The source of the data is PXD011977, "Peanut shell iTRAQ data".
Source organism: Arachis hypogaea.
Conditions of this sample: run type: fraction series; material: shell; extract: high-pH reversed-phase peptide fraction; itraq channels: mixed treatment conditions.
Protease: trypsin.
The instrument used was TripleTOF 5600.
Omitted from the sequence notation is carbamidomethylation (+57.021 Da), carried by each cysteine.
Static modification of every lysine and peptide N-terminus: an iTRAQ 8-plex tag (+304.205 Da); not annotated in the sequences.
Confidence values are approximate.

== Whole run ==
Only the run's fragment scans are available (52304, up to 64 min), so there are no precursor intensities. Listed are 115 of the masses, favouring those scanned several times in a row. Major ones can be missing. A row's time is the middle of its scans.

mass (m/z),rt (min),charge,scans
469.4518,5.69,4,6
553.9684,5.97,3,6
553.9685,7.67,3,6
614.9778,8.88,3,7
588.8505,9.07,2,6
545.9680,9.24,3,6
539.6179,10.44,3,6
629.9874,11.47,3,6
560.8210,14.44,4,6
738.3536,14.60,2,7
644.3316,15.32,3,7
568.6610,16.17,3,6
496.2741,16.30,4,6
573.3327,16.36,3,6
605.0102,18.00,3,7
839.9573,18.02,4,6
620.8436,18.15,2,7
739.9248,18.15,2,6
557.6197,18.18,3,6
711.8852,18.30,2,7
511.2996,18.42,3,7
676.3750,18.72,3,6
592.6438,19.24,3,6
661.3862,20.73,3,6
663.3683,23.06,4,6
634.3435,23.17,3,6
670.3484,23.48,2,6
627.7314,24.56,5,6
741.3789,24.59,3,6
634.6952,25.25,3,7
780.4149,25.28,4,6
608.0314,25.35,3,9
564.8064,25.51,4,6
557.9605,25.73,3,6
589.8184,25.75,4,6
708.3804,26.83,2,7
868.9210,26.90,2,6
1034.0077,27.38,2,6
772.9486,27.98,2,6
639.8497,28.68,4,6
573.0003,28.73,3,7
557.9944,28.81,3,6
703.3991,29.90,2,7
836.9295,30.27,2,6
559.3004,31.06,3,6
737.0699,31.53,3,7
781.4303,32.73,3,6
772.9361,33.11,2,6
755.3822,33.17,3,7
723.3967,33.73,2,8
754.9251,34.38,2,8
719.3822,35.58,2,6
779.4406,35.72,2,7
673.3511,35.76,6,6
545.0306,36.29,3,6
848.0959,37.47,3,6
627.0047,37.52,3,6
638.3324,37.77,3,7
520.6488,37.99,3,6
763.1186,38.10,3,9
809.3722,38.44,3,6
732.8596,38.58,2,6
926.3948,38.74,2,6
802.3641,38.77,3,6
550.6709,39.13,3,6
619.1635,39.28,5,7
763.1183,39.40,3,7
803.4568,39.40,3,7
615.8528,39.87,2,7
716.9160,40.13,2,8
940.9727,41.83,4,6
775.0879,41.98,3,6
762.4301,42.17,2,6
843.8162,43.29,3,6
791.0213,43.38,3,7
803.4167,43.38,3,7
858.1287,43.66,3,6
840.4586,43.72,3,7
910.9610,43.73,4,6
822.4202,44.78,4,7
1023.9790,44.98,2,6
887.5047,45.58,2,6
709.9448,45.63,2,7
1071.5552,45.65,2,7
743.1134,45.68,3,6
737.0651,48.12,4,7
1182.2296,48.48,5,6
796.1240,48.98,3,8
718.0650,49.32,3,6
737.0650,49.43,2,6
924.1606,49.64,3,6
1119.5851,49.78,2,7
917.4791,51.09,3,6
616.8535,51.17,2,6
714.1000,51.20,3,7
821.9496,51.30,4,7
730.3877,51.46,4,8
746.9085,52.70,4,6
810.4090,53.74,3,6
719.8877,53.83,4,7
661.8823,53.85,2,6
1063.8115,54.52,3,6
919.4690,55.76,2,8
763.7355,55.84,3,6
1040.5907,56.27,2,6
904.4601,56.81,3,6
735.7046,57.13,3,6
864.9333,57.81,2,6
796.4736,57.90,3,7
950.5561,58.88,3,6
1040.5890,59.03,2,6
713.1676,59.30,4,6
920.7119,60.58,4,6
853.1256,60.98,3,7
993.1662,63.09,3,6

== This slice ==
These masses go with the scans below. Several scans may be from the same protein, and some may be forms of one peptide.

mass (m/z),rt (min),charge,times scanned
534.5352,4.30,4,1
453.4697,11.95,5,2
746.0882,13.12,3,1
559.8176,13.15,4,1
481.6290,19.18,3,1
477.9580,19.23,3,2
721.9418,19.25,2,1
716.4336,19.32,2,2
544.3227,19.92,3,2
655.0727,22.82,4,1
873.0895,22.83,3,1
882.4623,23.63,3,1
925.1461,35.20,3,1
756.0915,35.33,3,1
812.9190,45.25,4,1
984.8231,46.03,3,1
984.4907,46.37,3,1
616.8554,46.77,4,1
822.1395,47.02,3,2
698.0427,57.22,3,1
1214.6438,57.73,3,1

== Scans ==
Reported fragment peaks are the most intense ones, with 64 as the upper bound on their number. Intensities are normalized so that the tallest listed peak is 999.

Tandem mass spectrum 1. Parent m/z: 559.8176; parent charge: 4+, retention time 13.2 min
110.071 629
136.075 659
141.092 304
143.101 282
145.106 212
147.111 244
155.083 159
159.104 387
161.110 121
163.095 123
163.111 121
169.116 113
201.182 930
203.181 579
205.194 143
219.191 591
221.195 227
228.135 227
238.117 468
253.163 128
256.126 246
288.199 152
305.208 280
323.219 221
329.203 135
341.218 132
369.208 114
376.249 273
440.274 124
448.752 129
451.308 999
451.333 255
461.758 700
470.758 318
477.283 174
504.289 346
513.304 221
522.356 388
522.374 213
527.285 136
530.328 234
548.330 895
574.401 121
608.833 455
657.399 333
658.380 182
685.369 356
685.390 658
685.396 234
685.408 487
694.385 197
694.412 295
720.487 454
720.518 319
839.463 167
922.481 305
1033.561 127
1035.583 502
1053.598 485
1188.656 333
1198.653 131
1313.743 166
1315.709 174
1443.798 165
Best candidate: ATAHPGTIYVQVGDAK, probability 0.99
Fragment annotation:
110.071	imm(H)
136.075	imm(Y)
376.249	b(1)
461.758	b(7)-H2O++
470.758	b(7)++
522.356	y(2)
530.328	b(3)-H2O
548.330	b(3)
608.833	b(9)++
657.399	a(4)
658.380	b(10)++
685.396	b(4)
694.412	y(4)
839.463	b(6)
922.481	y(15)-NH3++
1035.583	b(8)-H2O
1053.598	b(8)
1198.653	b(9)-H2O
1315.709	b(10)
1443.798	b(11)

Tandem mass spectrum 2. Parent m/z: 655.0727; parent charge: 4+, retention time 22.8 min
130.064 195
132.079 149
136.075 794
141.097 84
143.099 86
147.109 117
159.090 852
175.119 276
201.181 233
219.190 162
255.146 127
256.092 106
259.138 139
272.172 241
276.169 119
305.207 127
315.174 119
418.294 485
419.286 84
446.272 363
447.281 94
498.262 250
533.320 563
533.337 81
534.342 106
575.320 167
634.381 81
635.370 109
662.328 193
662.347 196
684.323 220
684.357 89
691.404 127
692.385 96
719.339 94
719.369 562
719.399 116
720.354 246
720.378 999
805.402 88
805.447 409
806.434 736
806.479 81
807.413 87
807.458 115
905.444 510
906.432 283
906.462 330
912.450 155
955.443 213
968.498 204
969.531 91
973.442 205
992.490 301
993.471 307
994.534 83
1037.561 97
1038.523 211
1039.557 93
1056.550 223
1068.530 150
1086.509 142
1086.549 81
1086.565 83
Best candidate: HEEADSLYVEEVDIGEPEPR, probability 0.90
Fragment annotation:
136.075	imm(Y)
175.119	y(1)
255.146	y(2)-NH3
272.172	y(2)
498.262	y(4)
684.323	y(6)
912.450	y(8)
955.443	b(6)-H2O
973.442	b(6)
1068.530	b(7)-H2O
1086.549	b(7)
Likely co-fragmented peptide: LDTGNYSWGSEAVTR, 3+, precursor 653.99. Ions: y(4) 446.272, b(2) 533.320, y(6) 662.347, y(7) 719.369, y(8) 905.444, b(6) 968.498

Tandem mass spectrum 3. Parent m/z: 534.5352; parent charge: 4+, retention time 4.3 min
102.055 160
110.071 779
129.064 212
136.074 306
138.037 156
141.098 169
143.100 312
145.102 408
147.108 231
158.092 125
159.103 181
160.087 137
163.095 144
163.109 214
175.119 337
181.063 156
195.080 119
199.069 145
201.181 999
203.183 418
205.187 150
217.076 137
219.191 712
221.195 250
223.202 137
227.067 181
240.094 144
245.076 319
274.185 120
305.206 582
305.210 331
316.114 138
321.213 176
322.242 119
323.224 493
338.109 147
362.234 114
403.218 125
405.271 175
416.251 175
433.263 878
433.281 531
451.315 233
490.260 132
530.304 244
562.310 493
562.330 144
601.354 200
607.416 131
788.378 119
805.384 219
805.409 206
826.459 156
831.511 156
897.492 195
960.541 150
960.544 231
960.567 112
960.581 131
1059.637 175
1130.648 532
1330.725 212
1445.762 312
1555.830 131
Best candidate: QEQDEAAVESHKR, probability 0.99
Fragment annotation:
102.055	imm(E)
110.071	imm(H)
158.092	y(1)-NH3
175.119	y(1)
305.210	whole tag
316.114	DEA internal
405.271	a(1)
416.251	y(4)++
433.263	b(1)
530.304	y(6)++
562.310	b(2)
601.354	y(8)++
607.416	y(2)
788.378	b(4)-NH3
805.409	b(4)
831.511	y(4)
960.544	y(5)
1059.637	y(6)
1130.648	y(7)
1330.725	y(9)
1445.762	y(10)
1555.830	y(11)-H2O

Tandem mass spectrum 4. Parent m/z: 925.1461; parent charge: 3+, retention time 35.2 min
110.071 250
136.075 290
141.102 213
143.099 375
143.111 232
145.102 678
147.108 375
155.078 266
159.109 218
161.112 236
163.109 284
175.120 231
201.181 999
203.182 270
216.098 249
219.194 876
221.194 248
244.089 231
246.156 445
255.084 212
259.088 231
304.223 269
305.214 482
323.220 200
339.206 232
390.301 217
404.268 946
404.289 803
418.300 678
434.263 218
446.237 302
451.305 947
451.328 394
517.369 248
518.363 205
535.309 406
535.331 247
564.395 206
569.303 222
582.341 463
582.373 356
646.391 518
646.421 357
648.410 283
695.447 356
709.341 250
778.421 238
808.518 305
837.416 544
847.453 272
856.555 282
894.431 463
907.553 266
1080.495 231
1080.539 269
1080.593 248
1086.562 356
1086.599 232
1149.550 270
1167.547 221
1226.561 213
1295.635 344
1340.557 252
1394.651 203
Best candidate: DGSTTAGN[Deamidated]ASQVSDGAAAVLLMK, probability 0.85
Fragment annotation:
451.305	y(1)
582.341	y(2)
695.447	y(3)
808.518	y(4)
837.416	b(6)
847.453	y(14)++
894.431	b(7)
1080.495	b(9)
1167.547	b(10)
1394.651	b(12)

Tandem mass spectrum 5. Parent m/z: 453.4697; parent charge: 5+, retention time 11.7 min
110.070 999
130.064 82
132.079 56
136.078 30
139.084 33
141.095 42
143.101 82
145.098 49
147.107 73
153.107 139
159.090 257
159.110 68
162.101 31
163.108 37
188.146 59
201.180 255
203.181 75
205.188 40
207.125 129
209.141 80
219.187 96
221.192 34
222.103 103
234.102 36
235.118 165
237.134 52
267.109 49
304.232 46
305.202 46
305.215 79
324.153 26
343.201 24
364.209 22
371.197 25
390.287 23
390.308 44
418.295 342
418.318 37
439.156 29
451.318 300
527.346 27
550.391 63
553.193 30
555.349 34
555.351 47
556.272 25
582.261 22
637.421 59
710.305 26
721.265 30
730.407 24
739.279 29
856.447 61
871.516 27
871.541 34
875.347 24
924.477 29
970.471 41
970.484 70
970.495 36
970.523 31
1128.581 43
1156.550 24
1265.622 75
Best candidate: unidentified

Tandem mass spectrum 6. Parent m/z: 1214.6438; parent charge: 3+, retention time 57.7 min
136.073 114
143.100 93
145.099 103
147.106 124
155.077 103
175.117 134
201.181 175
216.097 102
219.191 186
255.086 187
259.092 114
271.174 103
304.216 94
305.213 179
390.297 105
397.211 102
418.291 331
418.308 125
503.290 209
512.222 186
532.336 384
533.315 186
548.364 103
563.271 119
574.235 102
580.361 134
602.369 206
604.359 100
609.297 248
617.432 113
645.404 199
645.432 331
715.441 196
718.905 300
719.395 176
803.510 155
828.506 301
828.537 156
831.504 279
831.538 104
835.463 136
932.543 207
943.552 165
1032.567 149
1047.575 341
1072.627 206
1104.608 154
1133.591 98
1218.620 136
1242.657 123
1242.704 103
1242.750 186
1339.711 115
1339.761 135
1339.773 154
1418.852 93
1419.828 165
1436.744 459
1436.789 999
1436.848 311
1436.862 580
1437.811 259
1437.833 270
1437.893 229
Best candidate: LNLWTDGNQQSGGSSTGVVPPGLEDLLVSQLR, probability 0.99
Fragment annotation:
175.117	y(1)
216.097	QS internal
271.174	y(2)-NH3
305.213	whole tag
390.297	a(1)
418.291	b(1)
503.290	y(4)
532.336	b(2)
602.369	y(5)
617.432	a(3)
645.432	b(3)
715.441	y(6)
718.905	y(13)++
828.537	y(7)
831.504	b(4)
932.543	b(5)
943.552	y(8)
1032.567	y(21)-NH3++
1047.575	b(6)
1104.608	b(7)
1218.620	b(8)
1242.704	y(11)
1339.761	y(12)
1436.789	y(13)

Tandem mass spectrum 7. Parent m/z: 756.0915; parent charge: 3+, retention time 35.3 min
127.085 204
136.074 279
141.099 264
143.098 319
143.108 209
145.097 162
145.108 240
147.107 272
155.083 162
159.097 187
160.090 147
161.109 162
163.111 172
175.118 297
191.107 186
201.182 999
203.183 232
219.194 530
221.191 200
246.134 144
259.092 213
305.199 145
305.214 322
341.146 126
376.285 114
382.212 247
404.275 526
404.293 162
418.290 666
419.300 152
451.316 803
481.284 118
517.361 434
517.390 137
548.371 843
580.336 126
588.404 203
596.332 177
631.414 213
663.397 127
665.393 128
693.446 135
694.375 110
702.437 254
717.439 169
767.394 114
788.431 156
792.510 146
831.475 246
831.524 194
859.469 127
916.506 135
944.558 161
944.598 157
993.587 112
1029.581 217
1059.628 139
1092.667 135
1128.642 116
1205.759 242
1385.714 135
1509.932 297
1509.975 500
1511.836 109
Best candidate: VINAELCLDGTLDPK, probability 0.99
Fragment annotation:
376.285	a(1)
404.275	b(1)
451.316	y(1)
517.361	b(2)
548.371	y(2)
631.414	b(3)
663.397	y(3)
702.437	b(4)
831.475	b(5)
944.558	b(6)

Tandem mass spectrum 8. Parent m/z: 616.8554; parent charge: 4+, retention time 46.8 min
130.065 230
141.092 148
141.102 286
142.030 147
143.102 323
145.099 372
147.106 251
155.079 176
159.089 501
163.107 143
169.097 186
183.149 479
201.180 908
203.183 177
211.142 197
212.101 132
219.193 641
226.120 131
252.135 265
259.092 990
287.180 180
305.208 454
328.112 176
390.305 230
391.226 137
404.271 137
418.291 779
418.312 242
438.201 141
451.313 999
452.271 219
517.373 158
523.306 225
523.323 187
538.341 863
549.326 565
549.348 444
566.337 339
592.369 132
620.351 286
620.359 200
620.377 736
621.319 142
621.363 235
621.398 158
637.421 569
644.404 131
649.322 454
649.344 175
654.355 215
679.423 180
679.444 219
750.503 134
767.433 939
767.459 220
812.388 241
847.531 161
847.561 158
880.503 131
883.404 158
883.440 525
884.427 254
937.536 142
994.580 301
Best candidate: IMAFIGGPATEGPAPIVSK, probability 0.99
Fragment annotation:
212.101	GGP internal
226.120	GPA internal
390.305	a(1)
418.291	b(1)
451.313	y(1)
538.341	y(2)
549.348	b(2)
592.369	a(3)
620.377	b(3)
637.421	y(3)
750.503	y(4)
767.433	b(4)
847.561	y(5)
937.536	b(6)
994.580	b(7)

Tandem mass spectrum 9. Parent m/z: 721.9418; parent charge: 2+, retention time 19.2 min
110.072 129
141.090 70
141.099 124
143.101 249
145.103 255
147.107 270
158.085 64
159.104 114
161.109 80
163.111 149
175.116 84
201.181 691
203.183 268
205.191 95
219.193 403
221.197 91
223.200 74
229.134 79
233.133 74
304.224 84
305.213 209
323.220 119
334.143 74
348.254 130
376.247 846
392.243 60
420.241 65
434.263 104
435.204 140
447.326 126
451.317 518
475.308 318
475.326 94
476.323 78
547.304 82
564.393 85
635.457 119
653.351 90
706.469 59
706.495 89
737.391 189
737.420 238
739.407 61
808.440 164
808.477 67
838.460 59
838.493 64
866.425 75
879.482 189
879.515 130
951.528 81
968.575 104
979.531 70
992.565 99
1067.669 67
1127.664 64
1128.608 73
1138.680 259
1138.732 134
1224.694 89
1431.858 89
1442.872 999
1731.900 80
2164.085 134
Best candidate: AVFDAAIK, probability 0.99
Fragment annotation:
305.213	whole tag
348.254	a(1)
376.247	b(1)
447.326	a(2)
451.317	y(1)
475.326	b(2)
564.393	y(2)
706.469	y(4)
737.420	b(4)
808.440	b(5)
879.482	b(6)
951.528	y(6)-NH3
968.575	y(6)
992.565	b(7)
1442.872	precursor

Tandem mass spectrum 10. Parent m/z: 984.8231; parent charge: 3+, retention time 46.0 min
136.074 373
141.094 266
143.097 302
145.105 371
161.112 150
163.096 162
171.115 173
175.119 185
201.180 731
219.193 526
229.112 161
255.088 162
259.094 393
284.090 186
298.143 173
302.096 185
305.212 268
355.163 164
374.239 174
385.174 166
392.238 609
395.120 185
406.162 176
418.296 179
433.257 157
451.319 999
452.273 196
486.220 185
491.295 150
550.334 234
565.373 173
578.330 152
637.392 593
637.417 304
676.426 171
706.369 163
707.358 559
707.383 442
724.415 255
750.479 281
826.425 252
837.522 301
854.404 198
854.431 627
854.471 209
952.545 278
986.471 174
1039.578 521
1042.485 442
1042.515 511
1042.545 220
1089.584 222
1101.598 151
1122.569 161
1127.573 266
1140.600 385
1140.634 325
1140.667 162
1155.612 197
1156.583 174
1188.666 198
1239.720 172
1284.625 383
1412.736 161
Best candidate: SWEFMGLEQN[Deamidated]GEVTSN[Deamidated]SIWK, probability 0.65; SWEFMGLEQNGEVTSN[Deamidated]SIWK selected as M+1, probability 0.25
A deamidated peptide is hard to tell from a heavier isotope of the unmodified one.
Fragment annotation, taking the likeliest candidate:
284.090	N[Deamidated]GE-H2O internal
302.096	N[Deamidated]GE internal
305.212	whole tag
392.238	b(1)
451.319	y(1)
486.220	LEQN[Deamidated] internal
550.334	a(2)
578.330	b(2)
637.392	y(2)
707.358	b(3)
750.479	y(3)
826.425	y(12)-NH3++
837.522	y(4)
854.431	b(4)
952.545	y(5)
1039.578	y(6)
1042.485	b(6)
1140.634	y(7)
1284.625	b(8)

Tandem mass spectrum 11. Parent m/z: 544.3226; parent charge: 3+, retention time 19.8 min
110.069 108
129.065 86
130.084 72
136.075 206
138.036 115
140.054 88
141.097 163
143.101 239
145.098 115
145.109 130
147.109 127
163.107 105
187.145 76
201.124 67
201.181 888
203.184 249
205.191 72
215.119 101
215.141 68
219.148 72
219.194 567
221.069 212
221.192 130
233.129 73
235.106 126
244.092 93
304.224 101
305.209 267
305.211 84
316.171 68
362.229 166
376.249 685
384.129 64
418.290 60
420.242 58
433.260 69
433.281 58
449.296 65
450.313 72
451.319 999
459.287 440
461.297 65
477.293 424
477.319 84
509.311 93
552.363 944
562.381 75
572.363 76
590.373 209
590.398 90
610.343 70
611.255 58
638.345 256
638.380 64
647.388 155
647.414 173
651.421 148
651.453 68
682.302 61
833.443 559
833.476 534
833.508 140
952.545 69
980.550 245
Best candidate: ATIGADFVTK, probability 0.99
Fragment annotation:
129.065	GA internal
187.145	TI-CO internal
201.124	VT internal
215.141	TI internal
244.092	GAD internal
305.211	whole tag
376.249	b(1)
449.296	a(2)
451.319	y(1)
459.287	b(2)-H2O
477.293	b(2)
552.363	y(2)
562.381	a(3)
572.363	b(3)-H2O
590.373	b(3)
647.414	b(4)
651.421	y(3)
833.476	b(6)
952.545	a(7)
980.550	b(7)

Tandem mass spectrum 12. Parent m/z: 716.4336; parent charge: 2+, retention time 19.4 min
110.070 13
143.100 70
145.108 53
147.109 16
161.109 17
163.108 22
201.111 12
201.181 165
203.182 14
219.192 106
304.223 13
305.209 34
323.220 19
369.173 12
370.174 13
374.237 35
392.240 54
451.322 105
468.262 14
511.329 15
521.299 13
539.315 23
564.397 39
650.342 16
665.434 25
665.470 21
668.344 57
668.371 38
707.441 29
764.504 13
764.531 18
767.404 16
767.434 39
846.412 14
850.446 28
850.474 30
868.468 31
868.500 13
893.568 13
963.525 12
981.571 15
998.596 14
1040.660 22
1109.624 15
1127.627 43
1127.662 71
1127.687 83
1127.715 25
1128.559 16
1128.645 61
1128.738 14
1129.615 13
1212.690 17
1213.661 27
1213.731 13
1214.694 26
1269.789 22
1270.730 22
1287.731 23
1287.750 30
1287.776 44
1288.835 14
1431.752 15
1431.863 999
Best candidate: SFEVTLK, probability 0.99
Fragment annotation:
392.240	b(1)
451.322	y(1)
511.329	a(2)
521.299	b(2)-H2O
539.315	b(2)
564.397	y(2)
650.342	b(3)-H2O
668.344	b(3)
707.441	precursor-H2O++
764.531	y(4)
767.434	b(4)
850.474	b(5)-H2O
868.468	b(5)
893.568	y(5)
981.571	b(6)

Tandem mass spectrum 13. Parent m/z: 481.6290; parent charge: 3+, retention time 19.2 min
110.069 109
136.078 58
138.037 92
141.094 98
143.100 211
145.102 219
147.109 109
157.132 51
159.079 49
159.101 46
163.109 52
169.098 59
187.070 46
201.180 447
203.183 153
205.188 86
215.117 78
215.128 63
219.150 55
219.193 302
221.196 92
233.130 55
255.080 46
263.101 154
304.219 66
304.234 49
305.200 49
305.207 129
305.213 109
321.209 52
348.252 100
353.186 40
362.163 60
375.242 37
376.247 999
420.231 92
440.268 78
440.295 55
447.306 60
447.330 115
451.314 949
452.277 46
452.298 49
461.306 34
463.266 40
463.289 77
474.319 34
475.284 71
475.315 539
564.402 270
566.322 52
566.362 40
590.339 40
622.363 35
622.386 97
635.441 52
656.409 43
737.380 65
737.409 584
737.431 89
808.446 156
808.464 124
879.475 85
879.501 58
The same neutral mass as scan 9, in a different charge state and at about the same time. The peaks in common include that scan's b(1), b(2), b(4), b(5), b(6), y(1) and y(2).
Best candidate: AVFDAAIK, probability 0.99
Fragment annotation:
187.070	DA internal
263.101	FD internal
305.213	whole tag
348.252	a(1)
376.247	b(1)
451.314	y(1)
475.315	b(2)
564.402	y(2)
622.386	b(3)
635.441	y(3)
737.409	b(4)
808.446	b(5)
879.475	b(6)

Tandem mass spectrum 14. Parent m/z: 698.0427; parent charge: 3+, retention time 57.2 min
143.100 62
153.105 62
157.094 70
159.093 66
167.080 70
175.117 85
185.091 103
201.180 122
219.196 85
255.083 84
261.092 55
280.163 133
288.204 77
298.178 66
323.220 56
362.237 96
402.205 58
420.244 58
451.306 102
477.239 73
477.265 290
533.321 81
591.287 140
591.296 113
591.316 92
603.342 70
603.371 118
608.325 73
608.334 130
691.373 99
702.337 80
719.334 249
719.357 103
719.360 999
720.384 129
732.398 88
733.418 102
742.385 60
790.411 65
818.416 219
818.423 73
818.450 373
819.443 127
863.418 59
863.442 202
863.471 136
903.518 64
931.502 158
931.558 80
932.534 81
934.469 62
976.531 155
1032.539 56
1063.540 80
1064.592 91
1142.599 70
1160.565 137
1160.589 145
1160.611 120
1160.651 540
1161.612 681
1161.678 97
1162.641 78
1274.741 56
Best candidate: GDNQVLPSIMEAIMLR selected as M+1, probability 0.99
Fragment annotation:
175.117	y(1)
288.204	y(2)
362.237	b(1)
477.265	b(2)
591.296	b(3)
603.371	y(5)
702.337	b(4)-NH3
719.360	b(4)
732.398	y(6)
818.423	b(5)
863.442	y(7)
903.518	a(6)
931.502	b(6)
976.531	y(8)
1063.540	y(9)
1142.599	y(10)-H2O
1160.611	y(10)
1161.612	y(10) M+1

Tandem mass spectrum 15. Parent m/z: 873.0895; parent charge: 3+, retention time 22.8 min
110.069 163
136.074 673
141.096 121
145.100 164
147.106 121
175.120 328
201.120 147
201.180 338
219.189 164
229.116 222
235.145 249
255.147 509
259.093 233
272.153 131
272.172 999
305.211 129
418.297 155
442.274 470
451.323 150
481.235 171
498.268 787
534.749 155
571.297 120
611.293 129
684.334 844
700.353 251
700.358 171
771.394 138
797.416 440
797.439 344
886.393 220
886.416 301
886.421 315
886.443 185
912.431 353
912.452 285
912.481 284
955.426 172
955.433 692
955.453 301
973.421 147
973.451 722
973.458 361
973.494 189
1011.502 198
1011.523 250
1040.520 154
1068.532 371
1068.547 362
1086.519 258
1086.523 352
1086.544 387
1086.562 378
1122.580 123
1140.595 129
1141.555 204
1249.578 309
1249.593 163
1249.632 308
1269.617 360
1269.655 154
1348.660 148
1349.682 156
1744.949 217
Same neutral mass as scan 2, in a different charge state and at about the same time. Shared peaks include that scan's b(6), b(7), y(1), y(2), y(4), y(6) and y(8).
Best candidate: HEEADSLYVEEVDIGEPEPR, probability 0.99
Fragment annotation:
110.069	imm(H)
136.074	imm(Y)
175.120	y(1)
229.116	VE internal
255.147	y(2)-NH3
259.093	EE internal
272.172	y(2)
305.211	whole tag
442.274	b(1)
481.235	y(4)-NH3
498.268	y(4)
684.334	y(6)
700.358	b(3)
771.394	b(4)
797.416	y(7)
886.421	b(5)
912.452	y(8)
955.433	b(6)-H2O
973.451	b(6)
1011.502	y(9)
1068.532	b(7)-H2O
1086.544	b(7)
1249.593	b(8)
1269.617	y(11)
1348.660	b(9)

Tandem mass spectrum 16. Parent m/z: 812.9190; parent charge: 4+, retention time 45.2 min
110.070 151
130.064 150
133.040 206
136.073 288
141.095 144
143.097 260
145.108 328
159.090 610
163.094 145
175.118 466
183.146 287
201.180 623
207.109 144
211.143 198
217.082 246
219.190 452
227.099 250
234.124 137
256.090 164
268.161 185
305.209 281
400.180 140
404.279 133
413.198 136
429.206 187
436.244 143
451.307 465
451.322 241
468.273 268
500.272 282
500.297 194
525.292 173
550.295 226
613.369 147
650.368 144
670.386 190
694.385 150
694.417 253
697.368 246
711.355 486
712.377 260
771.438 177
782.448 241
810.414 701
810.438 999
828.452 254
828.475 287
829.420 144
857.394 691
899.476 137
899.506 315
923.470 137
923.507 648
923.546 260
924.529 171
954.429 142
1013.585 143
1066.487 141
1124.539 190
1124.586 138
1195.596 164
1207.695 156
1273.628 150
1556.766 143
Best candidate: YGEGVIIGNLDTGVWPESESFNEK, probability 0.90
Fragment annotation:
136.073	imm(Y)
159.090	imm(W)
451.322	y(1)
468.273	b(1)
525.292	b(2)
694.417	y(3)
711.355	b(4)
810.438	b(5)
923.507	b(6)
1273.628	y(8)
1556.766	y(10)

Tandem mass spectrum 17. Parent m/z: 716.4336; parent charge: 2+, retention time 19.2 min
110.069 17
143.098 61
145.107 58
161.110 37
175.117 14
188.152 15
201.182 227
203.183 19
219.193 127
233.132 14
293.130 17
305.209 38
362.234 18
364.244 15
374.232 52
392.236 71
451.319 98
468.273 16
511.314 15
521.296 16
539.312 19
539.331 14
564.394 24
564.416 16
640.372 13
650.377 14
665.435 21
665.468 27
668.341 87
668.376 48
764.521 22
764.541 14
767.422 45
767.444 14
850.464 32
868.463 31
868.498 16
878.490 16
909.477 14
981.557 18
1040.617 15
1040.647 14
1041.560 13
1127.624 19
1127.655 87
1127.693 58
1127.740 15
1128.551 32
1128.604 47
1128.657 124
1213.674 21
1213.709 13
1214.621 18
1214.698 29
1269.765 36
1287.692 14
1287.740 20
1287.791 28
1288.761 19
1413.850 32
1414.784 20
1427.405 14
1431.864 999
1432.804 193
The same precursor as scan 12 and at about the same time. Recurring here: that scan's b(2), b(4), b(5), b(6), y(1), y(2) and y(4).
Best candidate: SFEVTLK, probability 0.90
Fragment annotation:
305.209	whole tag
364.244	a(1)
451.319	y(1)
511.314	a(2)
521.296	b(2)-H2O
539.312	b(2)
564.394	y(2)
640.372	a(3)
764.521	y(4)
767.422	b(4)
850.464	b(5)-H2O
868.463	b(5)
981.557	b(6)
1040.617	y(6)
1431.864	precursor

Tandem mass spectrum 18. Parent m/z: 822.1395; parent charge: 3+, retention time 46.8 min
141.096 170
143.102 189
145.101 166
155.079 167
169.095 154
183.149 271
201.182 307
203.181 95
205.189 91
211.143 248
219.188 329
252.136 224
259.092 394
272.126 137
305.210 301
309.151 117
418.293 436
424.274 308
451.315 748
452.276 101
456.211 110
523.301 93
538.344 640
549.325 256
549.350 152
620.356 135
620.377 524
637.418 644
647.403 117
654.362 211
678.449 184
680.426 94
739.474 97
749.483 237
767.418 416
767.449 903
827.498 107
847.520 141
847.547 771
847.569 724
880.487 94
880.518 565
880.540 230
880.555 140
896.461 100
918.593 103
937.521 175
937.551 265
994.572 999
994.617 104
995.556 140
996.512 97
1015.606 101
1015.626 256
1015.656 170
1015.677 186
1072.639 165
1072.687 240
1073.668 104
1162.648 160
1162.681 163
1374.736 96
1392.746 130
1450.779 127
Same neutral mass as scan 8, in a different charge state and at about the same time. Recurring here: that scan's b(3), b(4), b(6), b(7), y(1), y(2), y(3) and y(5).
Best candidate: IMAFIGGPATEGPAPIVSK, probability 0.99
Fragment annotation:
169.095	PA internal
183.149	PI-CO internal
211.143	PI internal
305.210	whole tag
418.293	b(1)
424.274	y(5)++
451.315	y(1)
456.211	PATEG internal
538.344	y(2)
620.377	b(3)
637.418	y(3)
767.449	b(4)
847.547	y(5)
880.518	b(5)
918.593	y(6)
937.551	b(6)
994.572	b(7)
1015.656	y(7)
1072.687	y(8)
1162.648	b(9)
1374.736	b(11)-H2O
1392.746	b(11)

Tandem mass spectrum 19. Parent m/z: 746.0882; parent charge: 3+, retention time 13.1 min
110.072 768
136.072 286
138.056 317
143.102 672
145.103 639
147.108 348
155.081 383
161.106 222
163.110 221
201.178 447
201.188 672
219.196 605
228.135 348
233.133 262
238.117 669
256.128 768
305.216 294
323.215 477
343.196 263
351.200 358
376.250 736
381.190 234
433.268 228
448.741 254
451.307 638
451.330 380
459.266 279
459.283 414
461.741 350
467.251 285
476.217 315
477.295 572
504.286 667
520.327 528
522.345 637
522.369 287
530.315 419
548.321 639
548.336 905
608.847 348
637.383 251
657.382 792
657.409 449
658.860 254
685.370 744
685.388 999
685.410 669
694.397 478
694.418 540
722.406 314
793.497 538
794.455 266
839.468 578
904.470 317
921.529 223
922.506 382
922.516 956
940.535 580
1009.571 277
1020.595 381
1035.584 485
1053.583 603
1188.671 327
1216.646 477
Same neutral mass as scan 1, in a different charge state and at about the same time. The peaks in common include that scan's b(1), b(3), b(4), b(6), b(8), y(2) and y(4).
Best candidate: ATAHPGTIYVQVGDAK, probability 0.99
Fragment annotation:
110.072	imm(H)
238.117	PGT-H2O internal
256.128	PGT internal
343.196	b(4)++
376.250	b(1)
459.283	b(2)-H2O
477.295	b(2)
522.345	y(2)
530.315	b(3)-H2O
548.336	b(3)
637.383	y(3)
685.388	b(4)
694.397	y(4)
722.406	b(11)++
839.468	b(6)
921.529	y(6)
922.506	b(7)-H2O
1020.595	y(7)
1035.584	b(8)-H2O
1053.583	b(8)
1216.646	b(9)

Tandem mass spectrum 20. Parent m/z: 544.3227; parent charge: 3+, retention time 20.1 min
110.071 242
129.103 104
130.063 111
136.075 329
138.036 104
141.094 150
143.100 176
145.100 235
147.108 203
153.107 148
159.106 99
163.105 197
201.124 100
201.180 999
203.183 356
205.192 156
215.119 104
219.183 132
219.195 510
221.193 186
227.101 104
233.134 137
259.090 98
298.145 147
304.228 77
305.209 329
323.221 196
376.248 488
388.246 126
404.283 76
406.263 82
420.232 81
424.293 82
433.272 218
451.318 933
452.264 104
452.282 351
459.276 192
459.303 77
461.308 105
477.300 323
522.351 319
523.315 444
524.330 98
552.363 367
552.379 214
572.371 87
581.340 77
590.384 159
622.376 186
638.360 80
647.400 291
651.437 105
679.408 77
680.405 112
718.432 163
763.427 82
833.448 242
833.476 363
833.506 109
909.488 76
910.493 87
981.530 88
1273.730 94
The same precursor as scan 11 and at about the same time. Shared peaks include that scan's b(1), b(2), b(3), b(4), b(6), y(1), y(2) and y(3).
Best candidate: ATIGADFVTK, probability 0.99
Fragment annotation:
376.248	b(1)
451.318	y(1)
477.300	b(2)
552.363	y(2)
572.371	b(3)-H2O
590.384	b(3)
647.400	b(4)
651.437	y(3)
718.432	b(5)
833.476	b(6)

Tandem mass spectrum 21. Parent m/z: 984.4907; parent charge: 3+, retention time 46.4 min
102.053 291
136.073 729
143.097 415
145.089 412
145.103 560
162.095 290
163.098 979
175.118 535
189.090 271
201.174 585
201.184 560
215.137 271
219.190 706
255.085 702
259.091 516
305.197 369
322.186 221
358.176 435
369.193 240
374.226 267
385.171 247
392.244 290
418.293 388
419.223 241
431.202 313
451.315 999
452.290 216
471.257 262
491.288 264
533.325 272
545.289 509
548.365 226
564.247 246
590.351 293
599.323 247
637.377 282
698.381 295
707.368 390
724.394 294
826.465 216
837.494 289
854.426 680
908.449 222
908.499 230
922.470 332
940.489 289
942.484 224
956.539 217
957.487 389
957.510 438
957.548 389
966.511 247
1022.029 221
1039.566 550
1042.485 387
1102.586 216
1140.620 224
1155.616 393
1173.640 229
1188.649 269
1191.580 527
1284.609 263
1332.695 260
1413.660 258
Best candidate: SWEFMGLEQNGEVTSN[Deamidated]SIWK, probability 0.85
Fragment annotation:
102.053	imm(E)
392.244	b(1)
451.315	y(1)
707.368	b(3)
837.494	y(4)
854.426	b(4)
1039.566	y(6)
1042.485	b(6)
1140.620	y(7)
1284.609	b(8)

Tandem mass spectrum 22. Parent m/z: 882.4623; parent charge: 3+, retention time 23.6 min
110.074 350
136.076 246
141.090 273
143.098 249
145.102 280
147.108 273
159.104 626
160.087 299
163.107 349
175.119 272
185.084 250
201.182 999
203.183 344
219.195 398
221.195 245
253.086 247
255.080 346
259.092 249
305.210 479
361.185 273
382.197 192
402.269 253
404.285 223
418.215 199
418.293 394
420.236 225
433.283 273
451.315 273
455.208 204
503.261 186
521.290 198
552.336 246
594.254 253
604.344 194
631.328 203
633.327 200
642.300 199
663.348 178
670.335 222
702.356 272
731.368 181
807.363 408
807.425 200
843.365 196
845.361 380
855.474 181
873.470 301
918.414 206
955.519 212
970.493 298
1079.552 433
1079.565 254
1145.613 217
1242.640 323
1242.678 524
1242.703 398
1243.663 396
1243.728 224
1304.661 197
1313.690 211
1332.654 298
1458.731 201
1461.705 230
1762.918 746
Best candidate: QFFQDHPGAAPITTVQGEELR, probability 0.90
Fragment annotation:
110.074	imm(H)
175.119	y(1)
305.210	whole tag
552.336	a(2)
631.328	b(8)++
702.356	b(10)++
731.368	y(6)
807.425	b(12)++
855.474	b(4)
970.493	b(5)
1145.613	y(10)
1242.678	y(11)
1304.661	a(9)
1313.690	y(12)
1332.654	b(9)

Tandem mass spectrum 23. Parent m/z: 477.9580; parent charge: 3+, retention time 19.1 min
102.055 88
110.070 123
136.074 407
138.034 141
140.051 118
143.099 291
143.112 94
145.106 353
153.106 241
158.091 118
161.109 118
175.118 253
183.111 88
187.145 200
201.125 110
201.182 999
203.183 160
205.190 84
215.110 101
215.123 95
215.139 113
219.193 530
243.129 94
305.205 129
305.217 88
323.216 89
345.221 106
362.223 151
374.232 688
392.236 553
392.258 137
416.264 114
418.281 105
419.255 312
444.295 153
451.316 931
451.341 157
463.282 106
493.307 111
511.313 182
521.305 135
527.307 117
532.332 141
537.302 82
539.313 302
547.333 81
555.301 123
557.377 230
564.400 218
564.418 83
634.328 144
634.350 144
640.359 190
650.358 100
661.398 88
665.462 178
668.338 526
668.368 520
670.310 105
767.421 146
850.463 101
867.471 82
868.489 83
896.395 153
Same neutral mass as scan 12, at another charge and at about the same time. Shared peaks include scan 12's b(2), b(4), y(1) and y(2).
Best candidate: SFEVTLK, probability 0.95
Fragment annotation:
102.055	imm(E)
451.316	y(1)
511.313	a(2)
521.305	b(2)-H2O
539.313	b(2)
564.400	y(2)
640.359	a(3)
650.358	b(3)-H2O
665.462	y(3)
668.368	b(3)
767.421	b(4)
850.463	b(5)-H2O
868.489	b(5)

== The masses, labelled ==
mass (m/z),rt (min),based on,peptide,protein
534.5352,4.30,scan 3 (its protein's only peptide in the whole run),QEQDEAAVESHKR,acetyl-CoA C-acyltransferase (A0A445EC89) (rests on one peptide)
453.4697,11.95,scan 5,unlabelled,-
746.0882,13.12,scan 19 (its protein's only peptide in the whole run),ATAHPGTIYVQVGDAK,Endoglucanase (A0A444YIH4) (rests on one peptide)
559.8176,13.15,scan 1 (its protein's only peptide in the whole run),ATAHPGTIYVQVGDAK,Endoglucanase (A0A444YIH4) (rests on one peptide)
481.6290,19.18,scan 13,AVFDAAIK,Rac-like GTP-binding protein (A0A445E378)
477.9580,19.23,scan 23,SFEVTLK,a variant or close relative of Subtilisin-like protease SBT5.3 (A0A444ZBE7)
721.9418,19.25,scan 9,AVFDAAIK,Rac-like GTP-binding protein (A0A445E378)
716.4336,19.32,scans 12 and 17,SFEVTLK,a variant or close relative of Subtilisin-like protease SBT5.3 (A0A444ZBE7)
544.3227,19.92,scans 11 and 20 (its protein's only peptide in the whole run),ATIGADFVTK,Ras-related protein Rab7 (A0A445BD97) (rests on one peptide)
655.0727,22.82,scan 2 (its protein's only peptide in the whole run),HEEADSLYVEEVDIGEPEPR,tRNA-binding domain-containing protein (A0A445E205) (rests on one peptide)
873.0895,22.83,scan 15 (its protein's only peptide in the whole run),HEEADSLYVEEVDIGEPEPR,tRNA-binding domain-containing protein (A0A445E205) (rests on one peptide)
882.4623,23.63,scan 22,QFFQDHPGAAPITTVQGEELR,Rac-like GTP-binding protein (A0A445E378)
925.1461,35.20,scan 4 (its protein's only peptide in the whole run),DGSTTAGN[Deamidated]ASQVSDGAAAVLLMK,acetyl-CoA C-acyltransferase (A0A445EC89) (rests on one peptide)
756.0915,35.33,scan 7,VINAELCLDGTLDPK,Subtilisin-like protease SBT5.3 (A0A444ZBE7)
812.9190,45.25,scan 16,YGEGVIIGNLDTGVWPESESFNEK,Subtilisin-like protease SBT5.3 (A0A444ZBE7)
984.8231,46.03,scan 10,SWEFMGLEQN[Deamidated]GEVTSN[Deamidated]SIWK (uncertain),Subtilisin-like protease SBT5.3 (A0A444ZBE7)
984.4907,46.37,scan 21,SWEFMGLEQNGEVTSN[Deamidated]SIWK,Subtilisin-like protease SBT5.3 (A0A444ZBE7)
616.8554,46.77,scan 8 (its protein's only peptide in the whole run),IMAFIGGPATEGPAPIVSK,Protein transport protein SEC23 (A0A445BNI6) (rests on one peptide)
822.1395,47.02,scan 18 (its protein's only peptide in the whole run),IMAFIGGPATEGPAPIVSK,Protein transport protein SEC23 (A0A445BNI6) (rests on one peptide)
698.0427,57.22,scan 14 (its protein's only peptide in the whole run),GDNQVLPSIMEAIMLR selected as M+1,Small ribosomal subunit protein mS35 mitochondrial conserved domain-containing protein (A0A445DLP5) (rests on one peptide)
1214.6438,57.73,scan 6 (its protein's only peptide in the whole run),LNLWTDGNQQSGGSSTGVVPPGLEDLLVSQLR,HECT-type E3 ubiquitin transferase (A0A444Y9S2) (rests on one peptide)

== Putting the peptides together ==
- Scans 3 and 4: 2 peptides of acetyl-CoA C-acyltransferase (Ahy_A02g007440, A0A445EC89). These scans cover residues 217-229 and 288-310 of its 443 residues.
- Scans 7, 10, 12, 16, 17, 21 and 23: 4 peptides of Subtilisin-like protease SBT5.3 (Ahy_B04g069032, A0A444ZBE7) or of its close relatives.
- Scans 9, 13 and 22: 2 peptides of Rac-like GTP-binding protein (Ahy_A03g016418, A0A445E378). These scans cover residues 127-147 and 168-175 of its 197 residues.